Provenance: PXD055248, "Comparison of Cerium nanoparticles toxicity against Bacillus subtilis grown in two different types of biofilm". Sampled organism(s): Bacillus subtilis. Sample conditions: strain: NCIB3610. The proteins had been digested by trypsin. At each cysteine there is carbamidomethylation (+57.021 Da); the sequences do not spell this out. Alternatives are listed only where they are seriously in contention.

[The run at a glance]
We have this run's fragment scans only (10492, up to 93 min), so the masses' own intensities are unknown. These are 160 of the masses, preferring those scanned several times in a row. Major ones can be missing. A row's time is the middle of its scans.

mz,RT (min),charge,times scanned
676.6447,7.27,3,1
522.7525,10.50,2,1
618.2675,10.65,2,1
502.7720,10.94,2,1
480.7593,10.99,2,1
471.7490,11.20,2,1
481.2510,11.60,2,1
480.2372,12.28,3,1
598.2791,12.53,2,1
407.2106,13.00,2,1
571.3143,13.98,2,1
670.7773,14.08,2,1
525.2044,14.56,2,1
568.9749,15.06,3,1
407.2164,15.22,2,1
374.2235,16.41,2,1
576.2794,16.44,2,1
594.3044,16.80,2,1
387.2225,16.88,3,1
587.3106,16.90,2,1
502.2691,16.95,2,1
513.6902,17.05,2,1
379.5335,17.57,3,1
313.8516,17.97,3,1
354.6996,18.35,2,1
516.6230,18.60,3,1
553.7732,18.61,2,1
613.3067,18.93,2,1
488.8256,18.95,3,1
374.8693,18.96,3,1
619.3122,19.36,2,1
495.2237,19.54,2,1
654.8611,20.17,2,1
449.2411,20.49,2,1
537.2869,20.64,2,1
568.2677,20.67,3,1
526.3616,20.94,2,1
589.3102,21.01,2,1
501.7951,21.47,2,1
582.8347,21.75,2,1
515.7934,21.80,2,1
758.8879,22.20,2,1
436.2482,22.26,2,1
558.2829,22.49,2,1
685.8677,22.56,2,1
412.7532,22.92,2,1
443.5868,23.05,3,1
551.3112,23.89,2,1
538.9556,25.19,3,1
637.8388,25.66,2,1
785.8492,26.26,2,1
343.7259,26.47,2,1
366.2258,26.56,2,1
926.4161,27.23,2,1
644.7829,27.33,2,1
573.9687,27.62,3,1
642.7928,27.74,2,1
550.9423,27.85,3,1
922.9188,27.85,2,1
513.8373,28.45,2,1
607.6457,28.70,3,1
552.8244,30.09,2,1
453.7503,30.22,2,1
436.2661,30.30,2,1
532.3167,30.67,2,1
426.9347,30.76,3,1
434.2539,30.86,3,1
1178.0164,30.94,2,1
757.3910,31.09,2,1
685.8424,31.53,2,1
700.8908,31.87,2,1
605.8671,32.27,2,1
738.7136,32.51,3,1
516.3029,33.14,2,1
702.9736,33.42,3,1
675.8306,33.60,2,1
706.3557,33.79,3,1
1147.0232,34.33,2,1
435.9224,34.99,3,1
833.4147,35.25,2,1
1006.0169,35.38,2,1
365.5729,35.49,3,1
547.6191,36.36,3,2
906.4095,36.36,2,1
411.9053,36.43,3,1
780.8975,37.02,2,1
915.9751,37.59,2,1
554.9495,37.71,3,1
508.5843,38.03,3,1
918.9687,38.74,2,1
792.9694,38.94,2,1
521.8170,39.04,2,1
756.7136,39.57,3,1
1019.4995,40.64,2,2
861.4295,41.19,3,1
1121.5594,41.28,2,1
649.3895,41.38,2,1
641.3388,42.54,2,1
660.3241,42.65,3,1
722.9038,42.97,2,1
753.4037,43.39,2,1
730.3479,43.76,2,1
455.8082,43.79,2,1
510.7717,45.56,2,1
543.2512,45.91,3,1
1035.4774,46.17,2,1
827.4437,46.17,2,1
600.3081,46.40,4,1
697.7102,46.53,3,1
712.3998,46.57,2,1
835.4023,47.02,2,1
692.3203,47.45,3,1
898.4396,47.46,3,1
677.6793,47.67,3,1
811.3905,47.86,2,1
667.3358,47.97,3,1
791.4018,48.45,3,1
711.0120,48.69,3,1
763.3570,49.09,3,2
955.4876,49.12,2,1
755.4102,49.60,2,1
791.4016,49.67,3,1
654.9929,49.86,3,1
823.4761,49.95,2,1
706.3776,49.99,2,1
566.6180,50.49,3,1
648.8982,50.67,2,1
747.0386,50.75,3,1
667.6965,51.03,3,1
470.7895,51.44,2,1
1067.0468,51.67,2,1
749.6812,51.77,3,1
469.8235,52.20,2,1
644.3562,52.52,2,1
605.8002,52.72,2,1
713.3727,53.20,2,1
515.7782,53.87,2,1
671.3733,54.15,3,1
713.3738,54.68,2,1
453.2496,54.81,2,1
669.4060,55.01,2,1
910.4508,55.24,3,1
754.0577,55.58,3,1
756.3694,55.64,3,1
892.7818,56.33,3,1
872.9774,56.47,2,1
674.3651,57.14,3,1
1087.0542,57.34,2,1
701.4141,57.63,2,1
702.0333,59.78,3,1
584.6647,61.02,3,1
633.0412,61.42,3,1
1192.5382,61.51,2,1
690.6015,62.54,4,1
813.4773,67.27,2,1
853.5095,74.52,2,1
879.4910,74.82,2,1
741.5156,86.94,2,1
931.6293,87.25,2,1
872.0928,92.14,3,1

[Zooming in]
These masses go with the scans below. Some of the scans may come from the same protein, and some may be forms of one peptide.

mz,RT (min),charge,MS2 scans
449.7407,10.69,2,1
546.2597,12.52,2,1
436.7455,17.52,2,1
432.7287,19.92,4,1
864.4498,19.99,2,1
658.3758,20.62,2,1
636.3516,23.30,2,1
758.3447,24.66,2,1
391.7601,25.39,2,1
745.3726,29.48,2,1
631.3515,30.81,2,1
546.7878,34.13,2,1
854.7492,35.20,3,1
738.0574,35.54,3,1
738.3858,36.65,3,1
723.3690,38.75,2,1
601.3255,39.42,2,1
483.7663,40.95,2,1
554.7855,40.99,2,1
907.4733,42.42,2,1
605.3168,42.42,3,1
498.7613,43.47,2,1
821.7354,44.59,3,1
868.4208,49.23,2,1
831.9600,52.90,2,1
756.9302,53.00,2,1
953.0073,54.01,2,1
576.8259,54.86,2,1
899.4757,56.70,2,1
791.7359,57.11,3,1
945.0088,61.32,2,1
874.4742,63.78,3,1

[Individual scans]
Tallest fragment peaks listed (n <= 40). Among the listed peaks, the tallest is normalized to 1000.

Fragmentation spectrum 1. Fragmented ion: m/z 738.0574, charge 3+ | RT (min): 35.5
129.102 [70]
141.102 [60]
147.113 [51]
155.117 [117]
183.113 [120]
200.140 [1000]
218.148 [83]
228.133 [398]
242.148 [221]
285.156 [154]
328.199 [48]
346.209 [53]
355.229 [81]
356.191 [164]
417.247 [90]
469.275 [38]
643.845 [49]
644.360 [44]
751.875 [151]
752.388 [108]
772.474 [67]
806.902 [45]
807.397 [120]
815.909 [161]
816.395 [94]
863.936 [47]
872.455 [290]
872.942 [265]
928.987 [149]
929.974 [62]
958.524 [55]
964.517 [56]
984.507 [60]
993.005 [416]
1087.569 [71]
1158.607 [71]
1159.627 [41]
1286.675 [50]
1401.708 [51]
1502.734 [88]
Peak assignments: 147.113 (y1) | 218.148 (y2) | 346.209 (y3) | 417.247 (y4) | 644.360 (y6) | 772.474 (y7) | 958.524 (y9) | 1087.569 (y10) | 1158.607 (y11) | 1286.675 (y12) | 643.845 (y12^2) | 1401.708 (y13) | 1502.734 (y14) | 751.875 (y14^2) | 815.909 (y15^2) | 872.455 (y16^2) | 928.987 (y17^2) | 964.517 (y18^2) | 993.005 (y19^2) | 228.133 (b2) | 285.156 (b3) | 356.191 (b4) | 469.275 (b5) | 129.102 (y1-H2O) | 328.199 (y3-H2O) | 806.902 (y15-H2O^2) | 807.397 (y15-NH3^2) | 863.936 (y16-NH3^2) | 984.507 (y19-NH3^2) | 200.140 (a2) | 242.148 (int LQ)
Best hit: NIGAILQTDQAEADKNIAQAK 0.99
From: Flotillin-like protein FloA (floA, P54466)

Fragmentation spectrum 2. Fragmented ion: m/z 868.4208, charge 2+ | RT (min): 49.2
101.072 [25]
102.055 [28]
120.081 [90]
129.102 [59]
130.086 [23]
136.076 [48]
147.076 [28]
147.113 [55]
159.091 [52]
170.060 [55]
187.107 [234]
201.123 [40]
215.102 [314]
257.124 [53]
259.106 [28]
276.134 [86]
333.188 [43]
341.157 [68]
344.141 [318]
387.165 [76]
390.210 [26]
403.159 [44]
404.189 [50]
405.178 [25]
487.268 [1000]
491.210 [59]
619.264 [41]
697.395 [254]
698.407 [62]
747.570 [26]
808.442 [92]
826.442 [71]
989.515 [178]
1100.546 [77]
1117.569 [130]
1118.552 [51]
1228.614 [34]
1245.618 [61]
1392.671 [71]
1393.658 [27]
Peak assignments: 147.113 (y1) | 333.188 (y2) | 390.210 (y3) | 487.268 (y4) | 697.395 (y6) | 826.442 (y7) | 989.515 (y8) | 1117.569 (y9) | 1245.618 (y10) | 1392.671 (y11) | 215.102 (b2) | 344.141 (b3) | 491.210 (b4) | 619.264 (b5) | 129.102 (y1-H2O) | 130.086 (y1-NH3) | 808.442 (y7-H2O) | 1100.546 (y9-NH3) | 1228.614 (y10-NH3) | 187.107 (a2) | 257.124 (int QQ) | 276.134 (int FQ) | 341.157 (int PGW) | 404.189 (int FQQ) | 101.072 (Imm-Q) | 102.055 (Imm-E) | 120.081 (Imm-F) | 136.076 (Imm-Y) | 159.091 (Imm-W)
Best hit: DVEFQQYEPIPGWK 0.99
From: Copper-binding protein CutI (cutI, P94431)

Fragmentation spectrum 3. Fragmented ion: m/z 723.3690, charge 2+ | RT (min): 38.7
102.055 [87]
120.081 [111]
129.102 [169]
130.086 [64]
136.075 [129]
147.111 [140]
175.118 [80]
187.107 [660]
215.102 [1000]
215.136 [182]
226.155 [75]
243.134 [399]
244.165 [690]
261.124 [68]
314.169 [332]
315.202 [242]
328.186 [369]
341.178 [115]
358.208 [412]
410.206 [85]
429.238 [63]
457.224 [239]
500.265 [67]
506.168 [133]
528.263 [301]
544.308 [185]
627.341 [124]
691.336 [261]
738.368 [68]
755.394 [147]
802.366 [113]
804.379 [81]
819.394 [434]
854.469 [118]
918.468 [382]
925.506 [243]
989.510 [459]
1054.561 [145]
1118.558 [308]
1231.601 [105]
Peak assignments: 147.111 (y1) | 244.165 (y2) | 358.208 (y3) | 544.308 (y5) | 691.336 (y6) | 819.394 (y7) | 410.206 (y7^2) | 918.468 (y8) | 989.510 (y9) | 1118.558 (y10) | 215.102 (b2) | 328.186 (b3) | 457.224 (b4) | 528.263 (b5) | 627.341 (b6) | 755.394 (b7) | 129.102 (y1-H2O) | 130.086 (y1-NH3) | 226.155 (y2-H2O) | 341.178 (y3-NH3) | 802.366 (y7-NH3) | 854.469 (y8-CH4SO) | 925.506 (y9-CH4SO) | 738.368 (b7-NH3) | 187.107 (a2) | 243.134 (int LE) | 314.169 (int LEA) | 102.055 (Imm-E)
Best hit: DVLEAVQM[Oxidation]SVNPK 0.99
From: Flotillin-like protein FloA (floA, P54466)

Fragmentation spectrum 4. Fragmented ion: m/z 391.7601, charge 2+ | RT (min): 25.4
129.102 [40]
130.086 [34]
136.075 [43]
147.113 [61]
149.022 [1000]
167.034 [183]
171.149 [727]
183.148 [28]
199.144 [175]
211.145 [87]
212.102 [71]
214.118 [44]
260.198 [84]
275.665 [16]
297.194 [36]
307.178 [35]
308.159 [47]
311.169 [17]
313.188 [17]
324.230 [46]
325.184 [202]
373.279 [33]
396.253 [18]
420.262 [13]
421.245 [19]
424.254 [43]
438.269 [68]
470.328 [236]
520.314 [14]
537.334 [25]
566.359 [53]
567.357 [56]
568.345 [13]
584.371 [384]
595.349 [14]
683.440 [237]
Peak assignments: 147.113 (y1) | 260.198 (y2) | 373.279 (y3) | 470.328 (y4) | 584.371 (y5) | 683.440 (y6) | 199.144 (b2) | 313.188 (b3) | 129.102 (y1-H2O) | 130.086 (y1-NH3) | 567.357 (y5-NH3) | 171.149 (a2) | 183.148 (int PL-CO) | 211.145 (int PL) | 212.102 (int NP) | 214.118 (int VN) | 311.169 (int VNP) | 324.230 (int PLI) | 325.184 (int NPL) | 424.254 (int VNPL) | 438.269 (int NPLI)
Best hit: VVNPLIK 0.99
From: Flotillin-like protein FloA (floA, P54466)

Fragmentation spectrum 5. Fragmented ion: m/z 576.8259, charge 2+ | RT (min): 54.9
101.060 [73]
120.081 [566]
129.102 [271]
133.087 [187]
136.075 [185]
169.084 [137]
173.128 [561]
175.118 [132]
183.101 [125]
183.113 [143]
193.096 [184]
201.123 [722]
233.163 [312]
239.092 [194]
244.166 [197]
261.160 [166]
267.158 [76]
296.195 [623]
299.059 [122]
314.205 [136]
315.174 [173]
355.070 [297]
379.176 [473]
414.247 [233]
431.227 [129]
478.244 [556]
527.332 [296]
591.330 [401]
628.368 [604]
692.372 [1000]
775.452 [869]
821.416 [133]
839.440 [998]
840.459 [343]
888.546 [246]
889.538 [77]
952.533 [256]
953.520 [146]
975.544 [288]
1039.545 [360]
Peak assignments: 175.118 (y1) | 379.176 (y3) | 478.244 (y4) | 591.330 (y5) | 692.372 (y6) | 839.440 (y7) | 952.533 (y8) | 1039.545 (y9) | 201.123 (b2) | 314.205 (b3) | 315.174 (y3-CH4SO) | 414.247 (y4-CH4SO) | 527.332 (y5-CH4SO) | 183.113 (b2-H2O) | 296.195 (b3-H2O) | 173.128 (a2) | 233.163 (int IF-CO) | 261.160 (int IF) | 120.081 (Imm-F)
Best hit: ISIFTLVGM[Oxidation]R 0.99
From: Flotillin-like protein FloA (floA, P54466)

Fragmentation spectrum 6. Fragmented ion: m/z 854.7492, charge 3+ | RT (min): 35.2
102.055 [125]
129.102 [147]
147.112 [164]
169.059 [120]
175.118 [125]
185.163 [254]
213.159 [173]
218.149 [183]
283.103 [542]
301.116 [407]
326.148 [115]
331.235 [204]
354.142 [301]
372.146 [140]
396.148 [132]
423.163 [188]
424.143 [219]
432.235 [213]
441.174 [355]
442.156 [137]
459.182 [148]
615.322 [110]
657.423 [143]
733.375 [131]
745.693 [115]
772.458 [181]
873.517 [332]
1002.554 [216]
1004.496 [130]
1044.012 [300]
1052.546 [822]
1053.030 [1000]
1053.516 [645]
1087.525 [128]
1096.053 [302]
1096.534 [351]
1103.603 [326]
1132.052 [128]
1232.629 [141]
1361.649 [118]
Peak assignments: 147.112 (y1) | 218.149 (y2) | 331.235 (y3) | 657.423 (y6) | 772.458 (y7) | 873.517 (y8) | 1002.554 (y9) | 1103.603 (y10) | 1232.629 (y11) | 1052.546 (y18^2) | 1096.053 (y19^2) | 301.116 (b3) | 372.146 (b4) | 459.182 (b5) | 129.102 (y1-H2O) | 1044.012 (y18-NH3^2) | 1087.525 (y19-NH3^2) | 169.059 (b2-H2O) | 283.103 (b3-H2O) | 354.142 (b4-H2O) | 441.174 (b5-H2O) | 442.156 (b5-NH3) | 102.055 (a1) | 185.163 (int VL-CO) | 213.159 (int VL)
Best hit: EGNASPFQNKQEETETDLNVLAK 0.99
From: Uncharacterized protein YjoA (yjoA, O34334)

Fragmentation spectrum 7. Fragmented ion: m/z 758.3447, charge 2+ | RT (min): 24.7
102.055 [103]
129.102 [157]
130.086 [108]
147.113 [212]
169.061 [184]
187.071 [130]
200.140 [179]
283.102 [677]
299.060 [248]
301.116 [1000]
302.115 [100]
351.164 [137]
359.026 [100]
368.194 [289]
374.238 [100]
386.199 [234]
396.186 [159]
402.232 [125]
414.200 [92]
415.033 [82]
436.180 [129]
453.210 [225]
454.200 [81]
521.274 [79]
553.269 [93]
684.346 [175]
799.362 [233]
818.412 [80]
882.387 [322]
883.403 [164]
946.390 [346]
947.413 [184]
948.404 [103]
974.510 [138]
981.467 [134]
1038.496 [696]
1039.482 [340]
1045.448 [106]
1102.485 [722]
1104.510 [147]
Peak assignments: 147.113 (y1) | 374.238 (y3) | 521.274 (y4) | 684.346 (y5) | 799.362 (y6) | 946.390 (y7) | 1102.485 (y9) | 187.071 (b2) | 301.116 (b3) | 414.200 (b4) | 129.102 (y1-H2O) | 130.086 (y1-NH3) | 981.467 (y8-CH4SO) | 1038.496 (y9-CH4SO) | 169.061 (b2-H2O) | 283.102 (b3-H2O) | 396.186 (b4-H2O) | 453.210 (b5-H2O) | 454.200 (b5-NH3) | 553.269 (b6-NH3) | 102.055 (a1) | 386.199 (a4)
Best hit: EGNIGVM[Oxidation]DYM[Oxidation]NIK 0.99
From: Flotillin-like protein FloA (floA, P54466)

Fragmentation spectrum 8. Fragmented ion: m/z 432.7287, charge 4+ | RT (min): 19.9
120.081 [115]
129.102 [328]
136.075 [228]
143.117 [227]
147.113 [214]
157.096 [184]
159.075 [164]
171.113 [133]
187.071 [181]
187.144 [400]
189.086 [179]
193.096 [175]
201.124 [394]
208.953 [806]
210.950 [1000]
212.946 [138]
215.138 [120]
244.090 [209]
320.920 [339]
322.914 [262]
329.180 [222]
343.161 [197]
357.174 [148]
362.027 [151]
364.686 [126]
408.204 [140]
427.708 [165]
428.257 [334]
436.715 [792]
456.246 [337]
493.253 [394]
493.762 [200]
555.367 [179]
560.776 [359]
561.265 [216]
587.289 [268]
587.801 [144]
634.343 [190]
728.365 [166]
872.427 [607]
Peak assignments: 147.113 (y1) | 728.365 (y6) | 364.686 (y6^2) | 408.204 (y7^2) | 872.427 (y8) | 436.715 (y8^2) | 493.253 (y9^2) | 329.180 (y9^3) | 587.289 (y11^2) | 157.096 (b2) | 343.161 (b4) | 456.246 (b5) | 427.708 (y8-H2O^2) | 129.102 (a2) | 357.174 (int GEGI)
Best hit: VGEGIVSTIGSSDNHKK 0.99
From: Flotillin-like protein FloA (floA, P54466)

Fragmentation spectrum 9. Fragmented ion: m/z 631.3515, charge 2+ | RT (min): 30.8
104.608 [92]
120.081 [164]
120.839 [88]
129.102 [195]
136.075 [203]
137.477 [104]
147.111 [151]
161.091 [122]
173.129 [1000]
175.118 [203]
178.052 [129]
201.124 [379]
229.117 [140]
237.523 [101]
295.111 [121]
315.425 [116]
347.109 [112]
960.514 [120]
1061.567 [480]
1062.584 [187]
Peak assignments: none
Best hit: none found

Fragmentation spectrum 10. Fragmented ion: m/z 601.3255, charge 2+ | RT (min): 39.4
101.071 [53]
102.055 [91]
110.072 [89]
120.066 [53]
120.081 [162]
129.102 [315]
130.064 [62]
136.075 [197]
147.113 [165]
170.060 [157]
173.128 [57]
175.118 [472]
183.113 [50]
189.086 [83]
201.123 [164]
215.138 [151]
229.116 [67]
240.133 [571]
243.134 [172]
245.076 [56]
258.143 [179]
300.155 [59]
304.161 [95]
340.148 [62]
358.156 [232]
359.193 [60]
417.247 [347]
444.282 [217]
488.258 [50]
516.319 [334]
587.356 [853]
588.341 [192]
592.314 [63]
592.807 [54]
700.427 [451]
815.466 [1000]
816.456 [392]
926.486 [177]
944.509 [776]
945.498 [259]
Peak assignments: 175.118 (y1) | 304.161 (y2) | 417.247 (y3) | 516.319 (y4) | 587.356 (y5) | 700.427 (y6) | 815.466 (y7) | 944.509 (y8) | 258.143 (b3) | 926.486 (y8-H2O) | 240.133 (b3-H2O) | 592.314 (parent-H2O^2) | 592.807 (parent-NH3^2) | 173.128 (int SL-CO) | 183.113 (int SL-H2O) | 201.123 (int SL) | 215.138 (int LE-CO) | 243.134 (int LE) | 245.076 (int ED) | 300.155 (int DLA) | 102.055 (Imm-E)
Best hit: GSLEDLAVIER 0.99
From: Putative sugar dehydratase/epimerase YfnG (yfnG, O06485)

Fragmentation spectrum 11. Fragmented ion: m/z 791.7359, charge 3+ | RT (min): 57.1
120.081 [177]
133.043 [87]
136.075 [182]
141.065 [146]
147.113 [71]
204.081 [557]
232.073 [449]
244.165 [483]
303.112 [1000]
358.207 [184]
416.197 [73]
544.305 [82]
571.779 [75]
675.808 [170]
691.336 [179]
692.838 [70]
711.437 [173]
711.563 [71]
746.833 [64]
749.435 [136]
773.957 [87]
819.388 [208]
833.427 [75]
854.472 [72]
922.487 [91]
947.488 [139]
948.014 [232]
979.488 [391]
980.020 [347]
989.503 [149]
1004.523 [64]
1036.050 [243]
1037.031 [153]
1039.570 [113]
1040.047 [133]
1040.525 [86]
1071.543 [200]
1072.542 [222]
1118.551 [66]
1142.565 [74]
Relative to scan 3, the neutral mass is about 927.46 Da heavier. The peaks in common include that scan's y1, y2, y3, y5, y6, y7, y9 and y10. Shifted by that mass: scan 3's b2 to 1142.565 (b11 here).
Peak assignments: 147.113 (y1) | 244.165 (y2) | 358.207 (y3) | 544.305 (y5) | 691.336 (y6) | 819.388 (y7) | 989.503 (y9) | 1118.551 (y10) | 979.488 (y18^2) | 1036.050 (y19^2) | 232.073 (b2) | 303.112 (b3) | 416.197 (b4) | 1142.565 (b11) | 571.779 (b11^2) | 692.838 (b13^2) | 854.472 (y8-CH4SO) | 833.427 (b16-NH3^2) | 133.043 (a1) | 204.081 (a2)
Best hit: CAAIDLAGRDVLEAVQM[Oxidation]SVNPK 0.99
From: Flotillin-like protein FloA (floA, P54466)

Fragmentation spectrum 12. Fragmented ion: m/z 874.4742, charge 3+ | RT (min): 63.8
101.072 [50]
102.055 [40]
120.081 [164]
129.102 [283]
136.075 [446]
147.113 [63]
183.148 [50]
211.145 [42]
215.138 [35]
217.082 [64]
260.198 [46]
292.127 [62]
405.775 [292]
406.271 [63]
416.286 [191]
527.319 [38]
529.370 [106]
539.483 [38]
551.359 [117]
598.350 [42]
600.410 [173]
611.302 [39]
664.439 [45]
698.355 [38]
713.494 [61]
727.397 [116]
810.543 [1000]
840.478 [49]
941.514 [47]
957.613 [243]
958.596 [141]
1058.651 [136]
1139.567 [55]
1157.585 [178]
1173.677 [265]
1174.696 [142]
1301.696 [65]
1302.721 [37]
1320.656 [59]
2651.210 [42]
Peak assignments: 147.113 (y1) | 260.198 (y2) | 416.286 (y4) | 529.370 (y5) | 600.410 (y6) | 713.494 (y7) | 810.543 (y8) | 405.775 (y8^2) | 957.613 (y9) | 1058.651 (y10) | 1173.677 (y11) | 527.319 (b5) | 598.350 (b6) | 727.397 (b7) | 840.478 (b8) | 941.514 (b9) | 1157.585 (b11) | 1320.656 (b12) | 129.102 (y1-H2O) | 211.145 (b2-NH3) | 215.138 (int LT) | 217.082 (int SE) | 292.127 (int YQ) | 101.072 (Imm-Q) | 102.055 (Imm-E) | 120.081 (Imm-F) | 136.075 (Imm-Y)
Best hit: VKELGAELTSEYQDTFPLAIGVLK 0.99
From: Hypoxanthine-guanine phosphoribosyltransferase (hprT, P37472)

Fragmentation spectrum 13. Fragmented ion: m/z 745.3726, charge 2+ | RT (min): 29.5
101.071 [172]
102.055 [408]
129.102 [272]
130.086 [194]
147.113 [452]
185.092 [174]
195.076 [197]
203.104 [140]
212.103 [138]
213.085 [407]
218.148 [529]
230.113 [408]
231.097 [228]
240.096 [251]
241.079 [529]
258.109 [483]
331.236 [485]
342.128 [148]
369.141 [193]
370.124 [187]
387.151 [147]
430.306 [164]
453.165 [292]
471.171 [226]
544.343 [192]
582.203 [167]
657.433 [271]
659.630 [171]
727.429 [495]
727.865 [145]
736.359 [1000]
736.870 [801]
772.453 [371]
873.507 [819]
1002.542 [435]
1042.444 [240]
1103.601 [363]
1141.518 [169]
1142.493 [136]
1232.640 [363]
Relative to scan 6, this peptide measures about 1072.50 Da lighter. Shared peaks include that scan's y2, y3, y6, y7, y8, y9, y10 and y11.
Peak assignments: 147.113 (y1) | 218.148 (y2) | 331.236 (y3) | 430.306 (y4) | 544.343 (y5) | 657.433 (y6) | 772.453 (y7) | 873.507 (y8) | 1002.542 (y9) | 1103.601 (y10) | 1232.640 (y11) | 258.109 (b2) | 387.151 (b3) | 129.102 (y1-H2O) | 130.086 (y1-NH3) | 240.096 (b2-H2O) | 241.079 (b2-NH3) | 369.141 (b3-H2O) | 370.124 (b3-NH3) | 471.171 (b4-NH3) | 1042.444 (b9-H2O) | 1141.518 (b10-H2O) | 1142.493 (b10-NH3) | 101.071 (a1) | 230.113 (a2) | 736.359 (parent-H2O^2) | 736.870 (parent-NH3^2) | 203.104 (int ET-CO) | 231.097 (int ET) | 102.055 (Imm-E)
Best hit: QEETETDLNVLAK 0.99
From: Uncharacterized protein YjoA (yjoA, O34334)

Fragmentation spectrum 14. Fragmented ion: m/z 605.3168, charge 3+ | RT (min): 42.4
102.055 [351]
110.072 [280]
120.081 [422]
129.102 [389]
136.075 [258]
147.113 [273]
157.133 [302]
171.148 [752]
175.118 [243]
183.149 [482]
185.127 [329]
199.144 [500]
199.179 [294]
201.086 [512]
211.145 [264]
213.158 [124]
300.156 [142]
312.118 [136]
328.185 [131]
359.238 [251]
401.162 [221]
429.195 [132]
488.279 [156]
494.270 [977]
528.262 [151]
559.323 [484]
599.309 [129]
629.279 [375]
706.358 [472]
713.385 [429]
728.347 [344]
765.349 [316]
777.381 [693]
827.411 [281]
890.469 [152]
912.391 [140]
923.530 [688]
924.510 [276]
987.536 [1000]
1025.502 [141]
Peak assignments: 175.118 (y1) | 359.238 (y3) | 488.279 (y4) | 559.323 (y5) | 706.358 (y6) | 777.381 (y7) | 890.469 (y8) | 987.536 (y9) | 494.270 (y9^2) | 199.144 (b2) | 328.185 (b3) | 528.262 (b5) | 599.309 (b6) | 728.347 (b7) | 827.411 (b8) | 923.530 (y9-CH4SO) | 171.148 (a2) | 157.133 (int LA-CO) | 183.149 (int PL-CO) | 185.127 (int LA) | 201.086 (int EA) | 211.145 (int PL) | 300.156 (int VEA) | 429.195 (int VEAE) | 102.055 (Imm-E)
Best hit: VVEAEAEVPLAM[Oxidation]AEALR 0.99
From: Flotillin-like protein FloA (floA, P54466)

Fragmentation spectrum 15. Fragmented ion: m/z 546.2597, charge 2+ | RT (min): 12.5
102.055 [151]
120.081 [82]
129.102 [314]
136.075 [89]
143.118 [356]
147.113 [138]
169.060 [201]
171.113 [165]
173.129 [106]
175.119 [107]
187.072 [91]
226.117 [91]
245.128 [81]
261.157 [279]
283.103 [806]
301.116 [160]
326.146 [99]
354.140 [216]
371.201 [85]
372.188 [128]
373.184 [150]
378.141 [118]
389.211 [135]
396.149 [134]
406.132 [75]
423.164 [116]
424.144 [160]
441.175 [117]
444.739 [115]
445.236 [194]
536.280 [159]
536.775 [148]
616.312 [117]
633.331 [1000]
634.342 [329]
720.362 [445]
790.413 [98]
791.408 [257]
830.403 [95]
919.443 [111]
Peak assignments: 147.113 (y1) | 261.157 (y2) | 389.211 (y3) | 536.280 (y4) | 633.331 (y5) | 720.362 (y6) | 791.408 (y7) | 187.072 (b2) | 301.116 (b3) | 129.102 (y1-H2O) | 372.188 (y3-NH3) | 616.312 (y5-NH3) | 169.060 (b2-H2O) | 283.103 (b3-H2O) | 354.140 (b4-H2O) | 441.175 (b5-H2O) | 102.055 (a1) | 245.128 (int PF) | 120.081 (Imm-F)
Best hit: EGNASPFQNK 0.99
From: Uncharacterized protein YjoA (yjoA, O34334)

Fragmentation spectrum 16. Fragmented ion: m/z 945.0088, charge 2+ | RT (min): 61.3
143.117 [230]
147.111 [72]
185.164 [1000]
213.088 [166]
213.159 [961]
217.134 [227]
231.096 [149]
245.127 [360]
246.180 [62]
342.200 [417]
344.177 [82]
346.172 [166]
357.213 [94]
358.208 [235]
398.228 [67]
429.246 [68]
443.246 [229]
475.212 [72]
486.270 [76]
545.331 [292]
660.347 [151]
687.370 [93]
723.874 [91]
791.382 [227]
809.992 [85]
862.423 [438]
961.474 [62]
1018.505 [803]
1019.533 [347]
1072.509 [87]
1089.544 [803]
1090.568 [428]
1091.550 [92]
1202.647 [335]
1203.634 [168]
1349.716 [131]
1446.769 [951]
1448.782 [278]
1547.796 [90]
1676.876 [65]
Peak assignments: 147.111 (y1) | 246.180 (y2) | 545.331 (y5) | 660.347 (y6) | 791.382 (y7) | 862.423 (y8) | 1018.505 (y10) | 1089.544 (y11) | 1202.647 (y12) | 1349.716 (y13) | 1446.769 (y14) | 723.874 (y14^2) | 1547.796 (y15) | 1676.876 (y16) | 213.159 (b2) | 342.200 (b3) | 443.246 (b4) | 687.370 (b6) | 357.213 (y3-H2O) | 1072.509 (y11-NH3) | 185.164 (a2) | 217.134 (int PF-CO) | 231.096 (int ET) | 245.127 (int PF) | 344.177 (int IET) | 346.172 (int TPF) | 358.208 (int PFI) | 429.246 (int PFIA) | 475.212 (int ETPF) | 486.270 (int PFIAG)
Best hit: VIETPFIAGVAMDGIEVK 0.99
From: Flotillin-like protein FloA (floA, P54466)

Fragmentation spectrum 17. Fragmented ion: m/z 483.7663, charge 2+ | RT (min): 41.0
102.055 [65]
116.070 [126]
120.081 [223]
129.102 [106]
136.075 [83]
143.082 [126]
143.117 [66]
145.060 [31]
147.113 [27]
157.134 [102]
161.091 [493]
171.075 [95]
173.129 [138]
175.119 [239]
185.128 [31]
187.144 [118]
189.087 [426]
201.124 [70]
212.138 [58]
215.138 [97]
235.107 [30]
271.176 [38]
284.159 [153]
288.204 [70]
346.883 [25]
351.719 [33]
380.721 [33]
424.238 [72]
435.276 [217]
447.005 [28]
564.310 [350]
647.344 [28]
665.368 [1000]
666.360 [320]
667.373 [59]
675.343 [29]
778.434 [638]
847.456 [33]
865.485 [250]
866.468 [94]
Peak assignments: 175.119 (y1) | 288.204 (y2) | 435.276 (y3) | 564.310 (y4) | 665.368 (y5) | 215.138 (b2) | 271.176 (y2-NH3) | 647.344 (y5-H2O) | 284.159 (b3-H2O) | 187.144 (a2) | 161.091 (int TS-CO) | 171.075 (int TS-H2O) | 189.087 (int TS) | 102.055 (Imm-E) | 120.081 (Imm-F)
Best hit: LTSTEFIR 0.95
From: DNA helicase RecQ (recQ, A0AAX3RL57)

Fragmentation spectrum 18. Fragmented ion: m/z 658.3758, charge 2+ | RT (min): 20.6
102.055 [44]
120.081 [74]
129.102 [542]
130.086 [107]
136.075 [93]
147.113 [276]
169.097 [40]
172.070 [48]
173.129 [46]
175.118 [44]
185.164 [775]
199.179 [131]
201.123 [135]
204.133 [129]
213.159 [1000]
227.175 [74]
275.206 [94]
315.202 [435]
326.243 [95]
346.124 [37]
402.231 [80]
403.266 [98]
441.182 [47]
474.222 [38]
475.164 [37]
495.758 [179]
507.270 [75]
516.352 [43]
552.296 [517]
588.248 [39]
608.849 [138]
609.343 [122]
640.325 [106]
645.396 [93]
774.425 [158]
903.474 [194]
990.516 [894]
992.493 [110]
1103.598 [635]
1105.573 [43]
Peak assignments: 147.113 (y1) | 275.206 (y2) | 403.266 (y3) | 516.352 (y4) | 645.396 (y5) | 774.425 (y6) | 903.474 (y7) | 990.516 (y8) | 495.758 (y8^2) | 1103.598 (y9) | 552.296 (y9^2) | 608.849 (y10^2) | 213.159 (b2) | 326.243 (b3) | 129.102 (y1-H2O) | 130.086 (y1-NH3) | 185.164 (a2) | 173.129 (int IS-CO) | 199.179 (int LI-CO) | 201.123 (int IS) | 227.175 (int LI) | 346.124 (int SEE) | 475.164 (int SEEE) | 102.055 (Imm-E)
Best hit: VLISEEEIQKK 0.99
From: Hypoxanthine-guanine phosphoribosyltransferase (hprT, P37472)

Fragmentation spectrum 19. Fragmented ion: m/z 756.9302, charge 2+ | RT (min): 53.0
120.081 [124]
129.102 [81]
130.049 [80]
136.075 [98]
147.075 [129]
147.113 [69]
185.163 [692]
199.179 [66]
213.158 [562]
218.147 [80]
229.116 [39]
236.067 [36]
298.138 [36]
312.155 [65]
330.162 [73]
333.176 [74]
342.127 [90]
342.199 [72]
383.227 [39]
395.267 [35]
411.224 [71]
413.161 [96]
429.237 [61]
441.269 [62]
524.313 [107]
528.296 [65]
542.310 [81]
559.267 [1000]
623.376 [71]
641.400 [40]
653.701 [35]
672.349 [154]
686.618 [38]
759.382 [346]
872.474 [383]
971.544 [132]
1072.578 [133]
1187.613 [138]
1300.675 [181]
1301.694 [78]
Peak assignments: 147.113 (y1) | 218.147 (y2) | 333.176 (y3) | 559.267 (y5) | 672.349 (y6) | 759.382 (y7) | 872.474 (y8) | 971.544 (y9) | 1072.578 (y10) | 1187.613 (y11) | 1300.675 (y12) | 213.158 (b2) | 441.269 (b4) | 542.310 (b5) | 129.102 (y1-H2O) | 524.313 (b5-H2O) | 623.376 (b6-H2O) | 185.163 (a2) | 229.116 (int LD) | 312.155 (int LDT-H2O) | 330.162 (int LDT) | 342.127 (int PED) | 342.199 (int ILD) | 413.161 (int PEDA)
Best hit: VILDTVLSIPEDAK 0.99
From: Riboflavin biosynthesis protein RibD (ribD, P17618)

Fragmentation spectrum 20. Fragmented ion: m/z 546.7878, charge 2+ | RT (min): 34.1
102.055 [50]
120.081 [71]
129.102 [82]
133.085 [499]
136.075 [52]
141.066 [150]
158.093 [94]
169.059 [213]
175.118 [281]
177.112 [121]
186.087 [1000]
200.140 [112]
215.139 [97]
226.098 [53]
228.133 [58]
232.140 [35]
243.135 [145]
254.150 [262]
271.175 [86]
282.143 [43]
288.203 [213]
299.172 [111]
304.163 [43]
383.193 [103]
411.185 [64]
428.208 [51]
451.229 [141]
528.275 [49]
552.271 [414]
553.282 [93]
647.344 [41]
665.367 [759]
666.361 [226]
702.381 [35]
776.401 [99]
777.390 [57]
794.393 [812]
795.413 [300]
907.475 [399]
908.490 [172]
Peak assignments: 175.118 (y1) | 304.163 (y2) | 451.229 (y3) | 552.271 (y4) | 665.367 (y5) | 794.393 (y6) | 907.475 (y7) | 186.087 (b2) | 299.172 (b3) | 428.208 (b4) | 647.344 (y5-H2O) | 776.401 (y6-H2O) | 777.390 (y6-NH3) | 169.059 (b2-NH3) | 282.143 (b3-NH3) | 411.185 (b4-NH3) | 158.093 (a2) | 271.175 (a3) | 200.140 (int NI-CO) | 215.139 (int LT) | 228.133 (int NI) | 243.135 (int IE) | 102.055 (Imm-E) | 120.081 (Imm-F)
Best hit: ANIELTFER 0.99
From: Flotillin-like protein FloA (floA, P54466)

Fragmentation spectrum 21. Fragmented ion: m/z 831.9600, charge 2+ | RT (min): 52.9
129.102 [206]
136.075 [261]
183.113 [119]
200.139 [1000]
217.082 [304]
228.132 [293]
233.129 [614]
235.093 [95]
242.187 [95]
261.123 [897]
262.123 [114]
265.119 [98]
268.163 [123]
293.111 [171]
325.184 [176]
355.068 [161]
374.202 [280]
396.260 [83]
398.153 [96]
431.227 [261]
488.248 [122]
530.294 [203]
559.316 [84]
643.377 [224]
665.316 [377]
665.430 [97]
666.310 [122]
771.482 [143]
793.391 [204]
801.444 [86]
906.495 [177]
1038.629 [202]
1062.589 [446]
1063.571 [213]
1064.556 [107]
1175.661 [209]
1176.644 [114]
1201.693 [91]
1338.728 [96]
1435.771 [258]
Peak assignments: 235.093 (y2) | 398.153 (y3) | 665.316 (y6) | 906.495 (y8) | 1062.589 (y10) | 1175.661 (y11) | 1338.728 (y12) | 1435.771 (y13) | 228.132 (b2) | 325.184 (b3) | 488.248 (b4) | 217.082 (y2-H2O) | 200.139 (a2) | 233.129 (int PY-CO) | 242.187 (int LK) | 261.123 (int PY) | 265.119 (int YE-CO) | 268.163 (int PAV) | 293.111 (int YE) | 396.260 (int KPAV) | 431.227 (int PYIG) | 530.294 (int PYIGV) | 643.377 (int PYIGVL) | 136.075 (Imm-Y)
Best hit: NLPYIGVLKPAVYES 0.99
From: Hypoxanthine-guanine phosphoribosyltransferase (hprT, P37472)

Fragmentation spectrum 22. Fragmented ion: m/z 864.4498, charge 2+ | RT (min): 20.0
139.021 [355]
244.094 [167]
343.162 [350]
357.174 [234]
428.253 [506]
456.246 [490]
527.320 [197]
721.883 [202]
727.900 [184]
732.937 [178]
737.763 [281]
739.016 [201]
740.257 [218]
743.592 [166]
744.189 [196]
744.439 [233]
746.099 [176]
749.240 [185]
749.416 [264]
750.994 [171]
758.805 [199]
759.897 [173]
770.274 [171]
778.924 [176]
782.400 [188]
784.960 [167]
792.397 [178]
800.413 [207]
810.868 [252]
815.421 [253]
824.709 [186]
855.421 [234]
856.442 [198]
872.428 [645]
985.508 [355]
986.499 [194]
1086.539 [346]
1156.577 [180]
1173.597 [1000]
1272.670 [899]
The same neutral mass as scan 8, in a different charge state and at about the same time. Recurring here: scan 8's b4, b5 and y8.
Peak assignments: 872.428 (y8) | 985.508 (y9) | 1086.539 (y10) | 1173.597 (y11) | 1272.670 (y12) | 721.883 (y14^2) | 343.162 (b4) | 456.246 (b5) | 1156.577 (y11-NH3) | 782.400 (b16-H2O^2) | 428.253 (a5) | 244.094 (int GEG)
Best hit: VGEGIVSTIGSSDNHKK 0.90
From: Flotillin-like protein FloA (floA, P54466)

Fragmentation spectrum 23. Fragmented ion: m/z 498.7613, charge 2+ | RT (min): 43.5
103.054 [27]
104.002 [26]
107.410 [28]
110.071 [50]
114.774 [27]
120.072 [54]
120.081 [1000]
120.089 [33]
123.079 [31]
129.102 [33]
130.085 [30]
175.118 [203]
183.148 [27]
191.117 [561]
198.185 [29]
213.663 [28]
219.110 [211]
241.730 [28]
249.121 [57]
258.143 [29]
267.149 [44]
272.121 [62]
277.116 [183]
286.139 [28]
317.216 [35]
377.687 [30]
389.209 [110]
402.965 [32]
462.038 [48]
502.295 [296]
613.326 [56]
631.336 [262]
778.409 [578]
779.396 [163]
Peak assignments: 175.118 (y1) | 389.209 (y3) | 502.295 (y4) | 631.336 (y5) | 778.409 (y6) | 219.110 (b2) | 613.326 (y5-H2O) | 191.117 (a2) | 249.121 (int FE-CO) | 277.116 (int FE) | 120.081 (Imm-F)
Best hit: AFFELVDR 0.99
From: ATP-dependent helicase/nuclease subunit A (addA, P23478)

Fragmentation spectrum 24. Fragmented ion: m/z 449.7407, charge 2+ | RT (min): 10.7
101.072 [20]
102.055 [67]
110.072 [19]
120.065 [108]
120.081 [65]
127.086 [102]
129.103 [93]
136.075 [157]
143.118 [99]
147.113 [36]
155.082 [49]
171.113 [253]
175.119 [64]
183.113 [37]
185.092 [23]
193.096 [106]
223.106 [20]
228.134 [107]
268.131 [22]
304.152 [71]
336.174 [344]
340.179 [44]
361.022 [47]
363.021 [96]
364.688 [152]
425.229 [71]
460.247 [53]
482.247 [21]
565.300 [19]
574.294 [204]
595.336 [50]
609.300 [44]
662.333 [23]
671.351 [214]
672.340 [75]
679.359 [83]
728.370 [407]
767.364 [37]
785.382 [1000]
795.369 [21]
Peak assignments: 120.065 (y1) | 304.152 (y3) | 460.247 (y4) | 574.294 (y5) | 671.351 (y6) | 336.174 (y6^2) | 728.370 (y7) | 364.688 (y7^2) | 785.382 (y8) | 171.113 (b2) | 228.134 (b3) | 595.336 (b6) | 102.055 (y1-H2O) | 143.118 (a2) | 127.086 (int GP-CO) | 155.082 (int GP) | 185.092 (int PS)
Best hit: LGGPNRPST 0.99
From: Small, acid-soluble spore protein M (sspM, Q7WY65)

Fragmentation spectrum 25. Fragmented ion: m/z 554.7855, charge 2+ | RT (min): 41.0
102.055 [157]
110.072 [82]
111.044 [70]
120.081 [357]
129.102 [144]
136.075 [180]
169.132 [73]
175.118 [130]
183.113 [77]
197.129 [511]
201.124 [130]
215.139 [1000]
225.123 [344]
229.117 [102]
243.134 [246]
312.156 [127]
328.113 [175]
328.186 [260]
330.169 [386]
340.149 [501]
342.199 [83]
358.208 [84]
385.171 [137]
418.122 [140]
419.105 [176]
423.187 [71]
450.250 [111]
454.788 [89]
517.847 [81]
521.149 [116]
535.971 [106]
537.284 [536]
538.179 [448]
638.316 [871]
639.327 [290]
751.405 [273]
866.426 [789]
Peak assignments: 175.118 (y1) | 450.250 (y4) | 537.284 (y5) | 638.316 (y6) | 751.405 (y7) | 866.426 (y8) | 243.134 (b2) | 225.123 (b2-H2O) | 340.149 (b3-H2O) | 102.055 (a1) | 215.139 (a2) | 330.169 (a3) | 201.124 (int ID-CO) | 229.117 (int ID) | 342.199 (int IDL) | 120.081 (Imm-F)
Best hit: EIDLTSAFGR 0.99
From: Uncharacterized protein YjoA (yjoA, O34334)

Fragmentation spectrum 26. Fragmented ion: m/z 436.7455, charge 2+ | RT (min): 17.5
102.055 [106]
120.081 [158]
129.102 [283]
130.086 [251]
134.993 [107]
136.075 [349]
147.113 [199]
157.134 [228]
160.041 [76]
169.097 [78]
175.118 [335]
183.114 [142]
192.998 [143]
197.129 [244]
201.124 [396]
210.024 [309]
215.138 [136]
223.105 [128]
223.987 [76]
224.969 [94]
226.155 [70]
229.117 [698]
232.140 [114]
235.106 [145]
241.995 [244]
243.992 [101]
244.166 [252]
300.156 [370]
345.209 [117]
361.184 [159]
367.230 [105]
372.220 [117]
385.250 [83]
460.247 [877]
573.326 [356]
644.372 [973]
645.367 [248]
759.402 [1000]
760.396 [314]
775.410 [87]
Peak assignments: 175.118 (y1) | 232.140 (y2) | 460.247 (y4) | 573.326 (y5) | 644.372 (y6) | 759.402 (y7) | 229.117 (b2) | 300.156 (b3) | 201.124 (a2)
Best hit: LDAILDGR 0.50; LADILDGR 0.25
Two adjacent residues could be the other way round.

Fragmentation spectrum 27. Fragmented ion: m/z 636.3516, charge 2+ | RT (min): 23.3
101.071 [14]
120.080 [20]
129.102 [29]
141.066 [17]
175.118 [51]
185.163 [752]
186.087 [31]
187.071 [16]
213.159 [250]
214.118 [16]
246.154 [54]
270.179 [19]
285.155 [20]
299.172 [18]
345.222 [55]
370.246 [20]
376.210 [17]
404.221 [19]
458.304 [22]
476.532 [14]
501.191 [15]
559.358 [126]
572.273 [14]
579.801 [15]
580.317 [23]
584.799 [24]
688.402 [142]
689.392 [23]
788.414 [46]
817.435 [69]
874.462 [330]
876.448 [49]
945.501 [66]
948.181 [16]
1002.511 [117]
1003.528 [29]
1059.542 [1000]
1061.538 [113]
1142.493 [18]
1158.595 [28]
Peak assignments: 175.118 (y1) | 246.154 (y2) | 345.222 (y3) | 458.304 (y4) | 559.358 (y5) | 688.402 (y6) | 817.435 (y7) | 874.462 (y8) | 945.501 (y9) | 1002.511 (y10) | 1059.542 (y11) | 1158.595 (y12) | 579.801 (y12^2) | 213.159 (b2) | 270.179 (b3) | 185.163 (a2) | 186.087 (int GGA) | 187.071 (int GE) | 214.118 (int VGG) | 285.155 (int VGGA)
Best hit: LVGGAGEETIVAR 0.99
From: Flotillin-like protein FloA (floA, P54466)

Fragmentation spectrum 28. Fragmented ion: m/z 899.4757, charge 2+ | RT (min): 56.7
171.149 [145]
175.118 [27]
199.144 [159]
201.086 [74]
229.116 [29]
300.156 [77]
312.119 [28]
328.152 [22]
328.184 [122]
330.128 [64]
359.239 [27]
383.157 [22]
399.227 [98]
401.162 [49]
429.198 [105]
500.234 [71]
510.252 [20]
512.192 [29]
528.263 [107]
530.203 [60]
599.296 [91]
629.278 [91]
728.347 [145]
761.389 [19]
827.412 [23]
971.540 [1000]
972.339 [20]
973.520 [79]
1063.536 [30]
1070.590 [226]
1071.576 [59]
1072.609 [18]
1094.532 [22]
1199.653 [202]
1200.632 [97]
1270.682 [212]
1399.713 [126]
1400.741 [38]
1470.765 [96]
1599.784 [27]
Relative to scan 14, this peptide measures about 15.99 Da lighter. The peaks in common include scan 14's b2, b3, b5, b6, b7, b8, y1 and y3. Moved by the same mass: that scan's y7 to 761.389, y9 to 971.540.
Peak assignments: 175.118 (y1) | 359.239 (y3) | 761.389 (y7) | 971.540 (y9) | 1070.590 (y10) | 1199.653 (y11) | 1270.682 (y12) | 1399.713 (y13) | 1470.765 (y14) | 1599.784 (y15) | 199.144 (b2) | 328.184 (b3) | 399.227 (b4) | 528.263 (b5) | 599.296 (b6) | 728.347 (b7) | 827.412 (b8) | 510.252 (b5-H2O) | 171.149 (a2) | 201.086 (int EA) | 229.116 (int VE) | 300.156 (int VEA) | 312.119 (int EAE-H2O) | 330.128 (int EAE) | 401.162 (int EAEA) | 429.198 (int VEAE)
Best hit: VVEAEAEVPLAMAEALR 0.99
From: Flotillin-like protein FloA (floA, P54466)

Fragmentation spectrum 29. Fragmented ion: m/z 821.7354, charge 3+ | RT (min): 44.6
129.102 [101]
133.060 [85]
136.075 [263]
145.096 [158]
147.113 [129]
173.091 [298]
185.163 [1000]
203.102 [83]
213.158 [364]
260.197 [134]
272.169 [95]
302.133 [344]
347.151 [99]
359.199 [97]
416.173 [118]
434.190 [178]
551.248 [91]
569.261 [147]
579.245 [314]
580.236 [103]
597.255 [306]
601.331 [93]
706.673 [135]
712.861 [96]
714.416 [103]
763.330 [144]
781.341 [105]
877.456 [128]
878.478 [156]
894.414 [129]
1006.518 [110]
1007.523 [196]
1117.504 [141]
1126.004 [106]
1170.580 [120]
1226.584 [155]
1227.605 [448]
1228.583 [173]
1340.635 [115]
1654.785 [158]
Peak assignments: none
Best hit: unidentified

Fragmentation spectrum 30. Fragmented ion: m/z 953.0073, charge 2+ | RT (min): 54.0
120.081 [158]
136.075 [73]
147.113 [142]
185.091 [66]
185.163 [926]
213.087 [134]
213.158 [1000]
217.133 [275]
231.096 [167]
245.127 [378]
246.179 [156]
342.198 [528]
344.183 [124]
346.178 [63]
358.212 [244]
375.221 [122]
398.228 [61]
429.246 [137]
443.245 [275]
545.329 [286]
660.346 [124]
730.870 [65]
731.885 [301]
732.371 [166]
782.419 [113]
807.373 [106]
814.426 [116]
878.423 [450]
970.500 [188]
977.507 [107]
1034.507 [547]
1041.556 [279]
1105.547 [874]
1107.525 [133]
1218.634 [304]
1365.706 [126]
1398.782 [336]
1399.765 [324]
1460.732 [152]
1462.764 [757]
Compared with scan 16, the neutral mass is about 16.00 Da heavier. Recurring here: that scan's b2, b3, b4, y1, y2, y5 and y6. Shifted by that mass: that scan's y7 to 807.373, y8 to 878.423, y10 to 1034.507, y11 to 1105.547, y12 to 1218.634.
Peak assignments: 147.113 (y1) | 246.179 (y2) | 375.221 (y3) | 545.329 (y5) | 660.346 (y6) | 807.373 (y7) | 878.423 (y8) | 977.507 (y9) | 1034.507 (y10) | 1105.547 (y11) | 1218.634 (y12) | 1365.706 (y13) | 1462.764 (y14) | 731.885 (y14^2) | 782.419 (y15^2) | 213.158 (b2) | 342.198 (b3) | 443.245 (b4) | 814.426 (y8-CH4SO) | 1041.556 (y11-CH4SO) | 185.163 (a2) | 213.087 (int ET-H2O) | 217.133 (int PF-CO) | 231.096 (int ET) | 245.127 (int PF) | 358.212 (int PFI) | 429.246 (int PFIA) | 120.081 (Imm-F)
Best hit: VIETPFIAGVAM[Oxidation]DGIEVK 0.99
From: Flotillin-like protein FloA (floA, P54466)

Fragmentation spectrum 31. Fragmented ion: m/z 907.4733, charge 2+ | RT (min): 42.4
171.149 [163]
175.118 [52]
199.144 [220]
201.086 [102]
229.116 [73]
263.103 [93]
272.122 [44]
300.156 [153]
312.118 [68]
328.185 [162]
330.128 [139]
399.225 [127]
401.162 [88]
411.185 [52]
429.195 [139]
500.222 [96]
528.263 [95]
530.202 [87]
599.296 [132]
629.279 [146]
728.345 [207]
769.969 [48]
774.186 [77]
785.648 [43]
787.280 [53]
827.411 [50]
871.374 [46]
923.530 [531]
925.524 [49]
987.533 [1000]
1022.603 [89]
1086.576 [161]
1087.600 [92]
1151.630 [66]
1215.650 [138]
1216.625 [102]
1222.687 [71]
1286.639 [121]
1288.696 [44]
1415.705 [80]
The same neutral mass as scan 14, in a different charge state and at about the same time. Recurring here: that scan's b2, b3, b5, b6, b7, b8, y1 and y9.
Peak assignments: 175.118 (y1) | 987.533 (y9) | 1086.576 (y10) | 1215.650 (y11) | 1415.705 (y13) | 199.144 (b2) | 328.185 (b3) | 399.225 (b4) | 528.263 (b5) | 599.296 (b6) | 728.345 (b7) | 827.411 (b8) | 923.530 (y9-CH4SO) | 1151.630 (y11-CH4SO) | 171.149 (a2) | 201.086 (int EA) | 229.116 (int VE) | 272.122 (int AEA) | 300.156 (int VEA) | 312.118 (int EAE-H2O) | 330.128 (int EAE) | 401.162 (int EAEA) | 429.195 (int VEAE)
Best hit: VVEAEAEVPLAM[Oxidation]AEALR 0.99
From: Flotillin-like protein FloA (floA, P54466)

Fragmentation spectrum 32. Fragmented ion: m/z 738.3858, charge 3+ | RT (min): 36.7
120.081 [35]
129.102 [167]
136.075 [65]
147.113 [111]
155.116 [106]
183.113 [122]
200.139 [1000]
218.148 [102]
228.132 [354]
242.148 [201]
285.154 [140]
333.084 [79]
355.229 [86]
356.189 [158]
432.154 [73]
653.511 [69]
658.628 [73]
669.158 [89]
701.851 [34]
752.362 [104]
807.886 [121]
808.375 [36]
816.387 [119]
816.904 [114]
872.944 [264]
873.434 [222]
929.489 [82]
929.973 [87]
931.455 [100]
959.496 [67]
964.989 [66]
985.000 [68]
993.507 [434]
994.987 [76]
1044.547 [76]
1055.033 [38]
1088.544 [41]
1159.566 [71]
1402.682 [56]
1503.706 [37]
Relative to scan 1, the neutral mass is about 0.99 Da heavier. The peaks in common include scan 1's b2, b3, b4, y1 and y2. Moved by the same mass, divided by the ion's charge: scan 1's y9 to 959.496, y10 to 1088.544, y13 to 1402.682, y14 to 1503.706, y14^2 to 752.362.
Peak assignments: 147.113 (y1) | 218.148 (y2) | 959.496 (y9) | 1088.544 (y10) | 1159.566 (y11) | 1402.682 (y13) | 701.851 (y13^2) | 1503.706 (y14) | 752.362 (y14^2) | 816.387 (y15^2) | 872.944 (y16^2) | 929.489 (y17^2) | 964.989 (y18^2) | 993.507 (y19^2) | 228.132 (b2) | 285.154 (b3) | 356.189 (b4) | 129.102 (y1-H2O) | 807.886 (y15-NH3^2) | 985.000 (y19-NH3^2) | 200.139 (a2) | 242.148 (int LQ) | 355.229 (int ILQ)
Best hit: NIGAILQTDQAEADKNIAQ[Deamidated]AK 0.55; NIGAILQTDQAEADKN[Deamidated]IAQAK 0.40
Same sequence; the site is what is uncertain.
From: Flotillin-like protein FloA (floA, P54466)

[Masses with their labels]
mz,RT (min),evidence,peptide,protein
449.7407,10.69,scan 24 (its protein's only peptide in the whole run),LGGPNRPST,sspM (rests on one peptide)
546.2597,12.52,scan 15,EGNASPFQNK,yjoA
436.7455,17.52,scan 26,LDAILDGR (uncertain),-
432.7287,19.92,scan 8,VGEGIVSTIGSSDNHKK,floA
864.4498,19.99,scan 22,VGEGIVSTIGSSDNHKK,floA
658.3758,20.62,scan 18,VLISEEEIQKK,hprT
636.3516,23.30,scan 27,LVGGAGEETIVAR,floA
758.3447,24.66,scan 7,EGNIGVM[Oxidation]DYM[Oxidation]NIK,floA
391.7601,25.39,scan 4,VVNPLIK,floA
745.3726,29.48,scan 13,QEETETDLNVLAK,yjoA
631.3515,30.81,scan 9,unassigned,-
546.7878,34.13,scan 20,ANIELTFER,floA
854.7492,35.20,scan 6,EGNASPFQNKQEETETDLNVLAK,yjoA
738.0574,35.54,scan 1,NIGAILQTDQAEADKNIAQAK,floA
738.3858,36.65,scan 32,NIGAILQTDQAEADKNIAQ[Deamidated]AK (site uncertain),floA
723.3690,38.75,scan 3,DVLEAVQM[Oxidation]SVNPK,floA
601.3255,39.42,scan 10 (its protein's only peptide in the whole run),GSLEDLAVIER,yfnG (rests on one peptide)
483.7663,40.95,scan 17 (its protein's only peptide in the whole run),LTSTEFIR,recQ (rests on one peptide)
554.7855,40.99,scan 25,EIDLTSAFGR,yjoA
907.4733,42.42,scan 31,VVEAEAEVPLAM[Oxidation]AEALR,floA
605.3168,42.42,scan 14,VVEAEAEVPLAM[Oxidation]AEALR,floA
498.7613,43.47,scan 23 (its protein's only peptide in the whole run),AFFELVDR,addA (rests on one peptide)
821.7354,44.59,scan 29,unassigned,-
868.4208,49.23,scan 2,DVEFQQYEPIPGWK,cutI
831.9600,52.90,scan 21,NLPYIGVLKPAVYES,hprT
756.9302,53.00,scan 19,VILDTVLSIPEDAK,ribD
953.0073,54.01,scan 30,VIETPFIAGVAM[Oxidation]DGIEVK,floA
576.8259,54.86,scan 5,ISIFTLVGM[Oxidation]R,floA
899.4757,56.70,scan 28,VVEAEAEVPLAMAEALR,floA
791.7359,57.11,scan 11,CAAIDLAGRDVLEAVQM[Oxidation]SVNPK,floA
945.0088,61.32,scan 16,VIETPFIAGVAMDGIEVK,floA
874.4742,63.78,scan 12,VKELGAELTSEYQDTFPLAIGVLK,hprT

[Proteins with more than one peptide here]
- Scans 1, 3, 4, 5, 7, 8, 11, 14, 16, 20, 22, 27, 28, 30, 31 and 32: 11 peptides of Flotillin-like protein FloA (floA, P54466). These scans cover residues 41-50, 59-65, 101-149, 163-192, 230-250 and 276-305 of its 331 residues.
- Scans 6, 13, 15 and 25: 4 peptides of Uncharacterized protein YjoA (yjoA, O34334). These scans cover residues 61-83 and 104-113 of its 154 residues.
- Scans 12, 18 and 21: 3 peptides of Hypoxanthine-guanine phosphoribosyltransferase (hprT, P37472). These scans cover residues 9-43 and 166-180 of its 180 residues.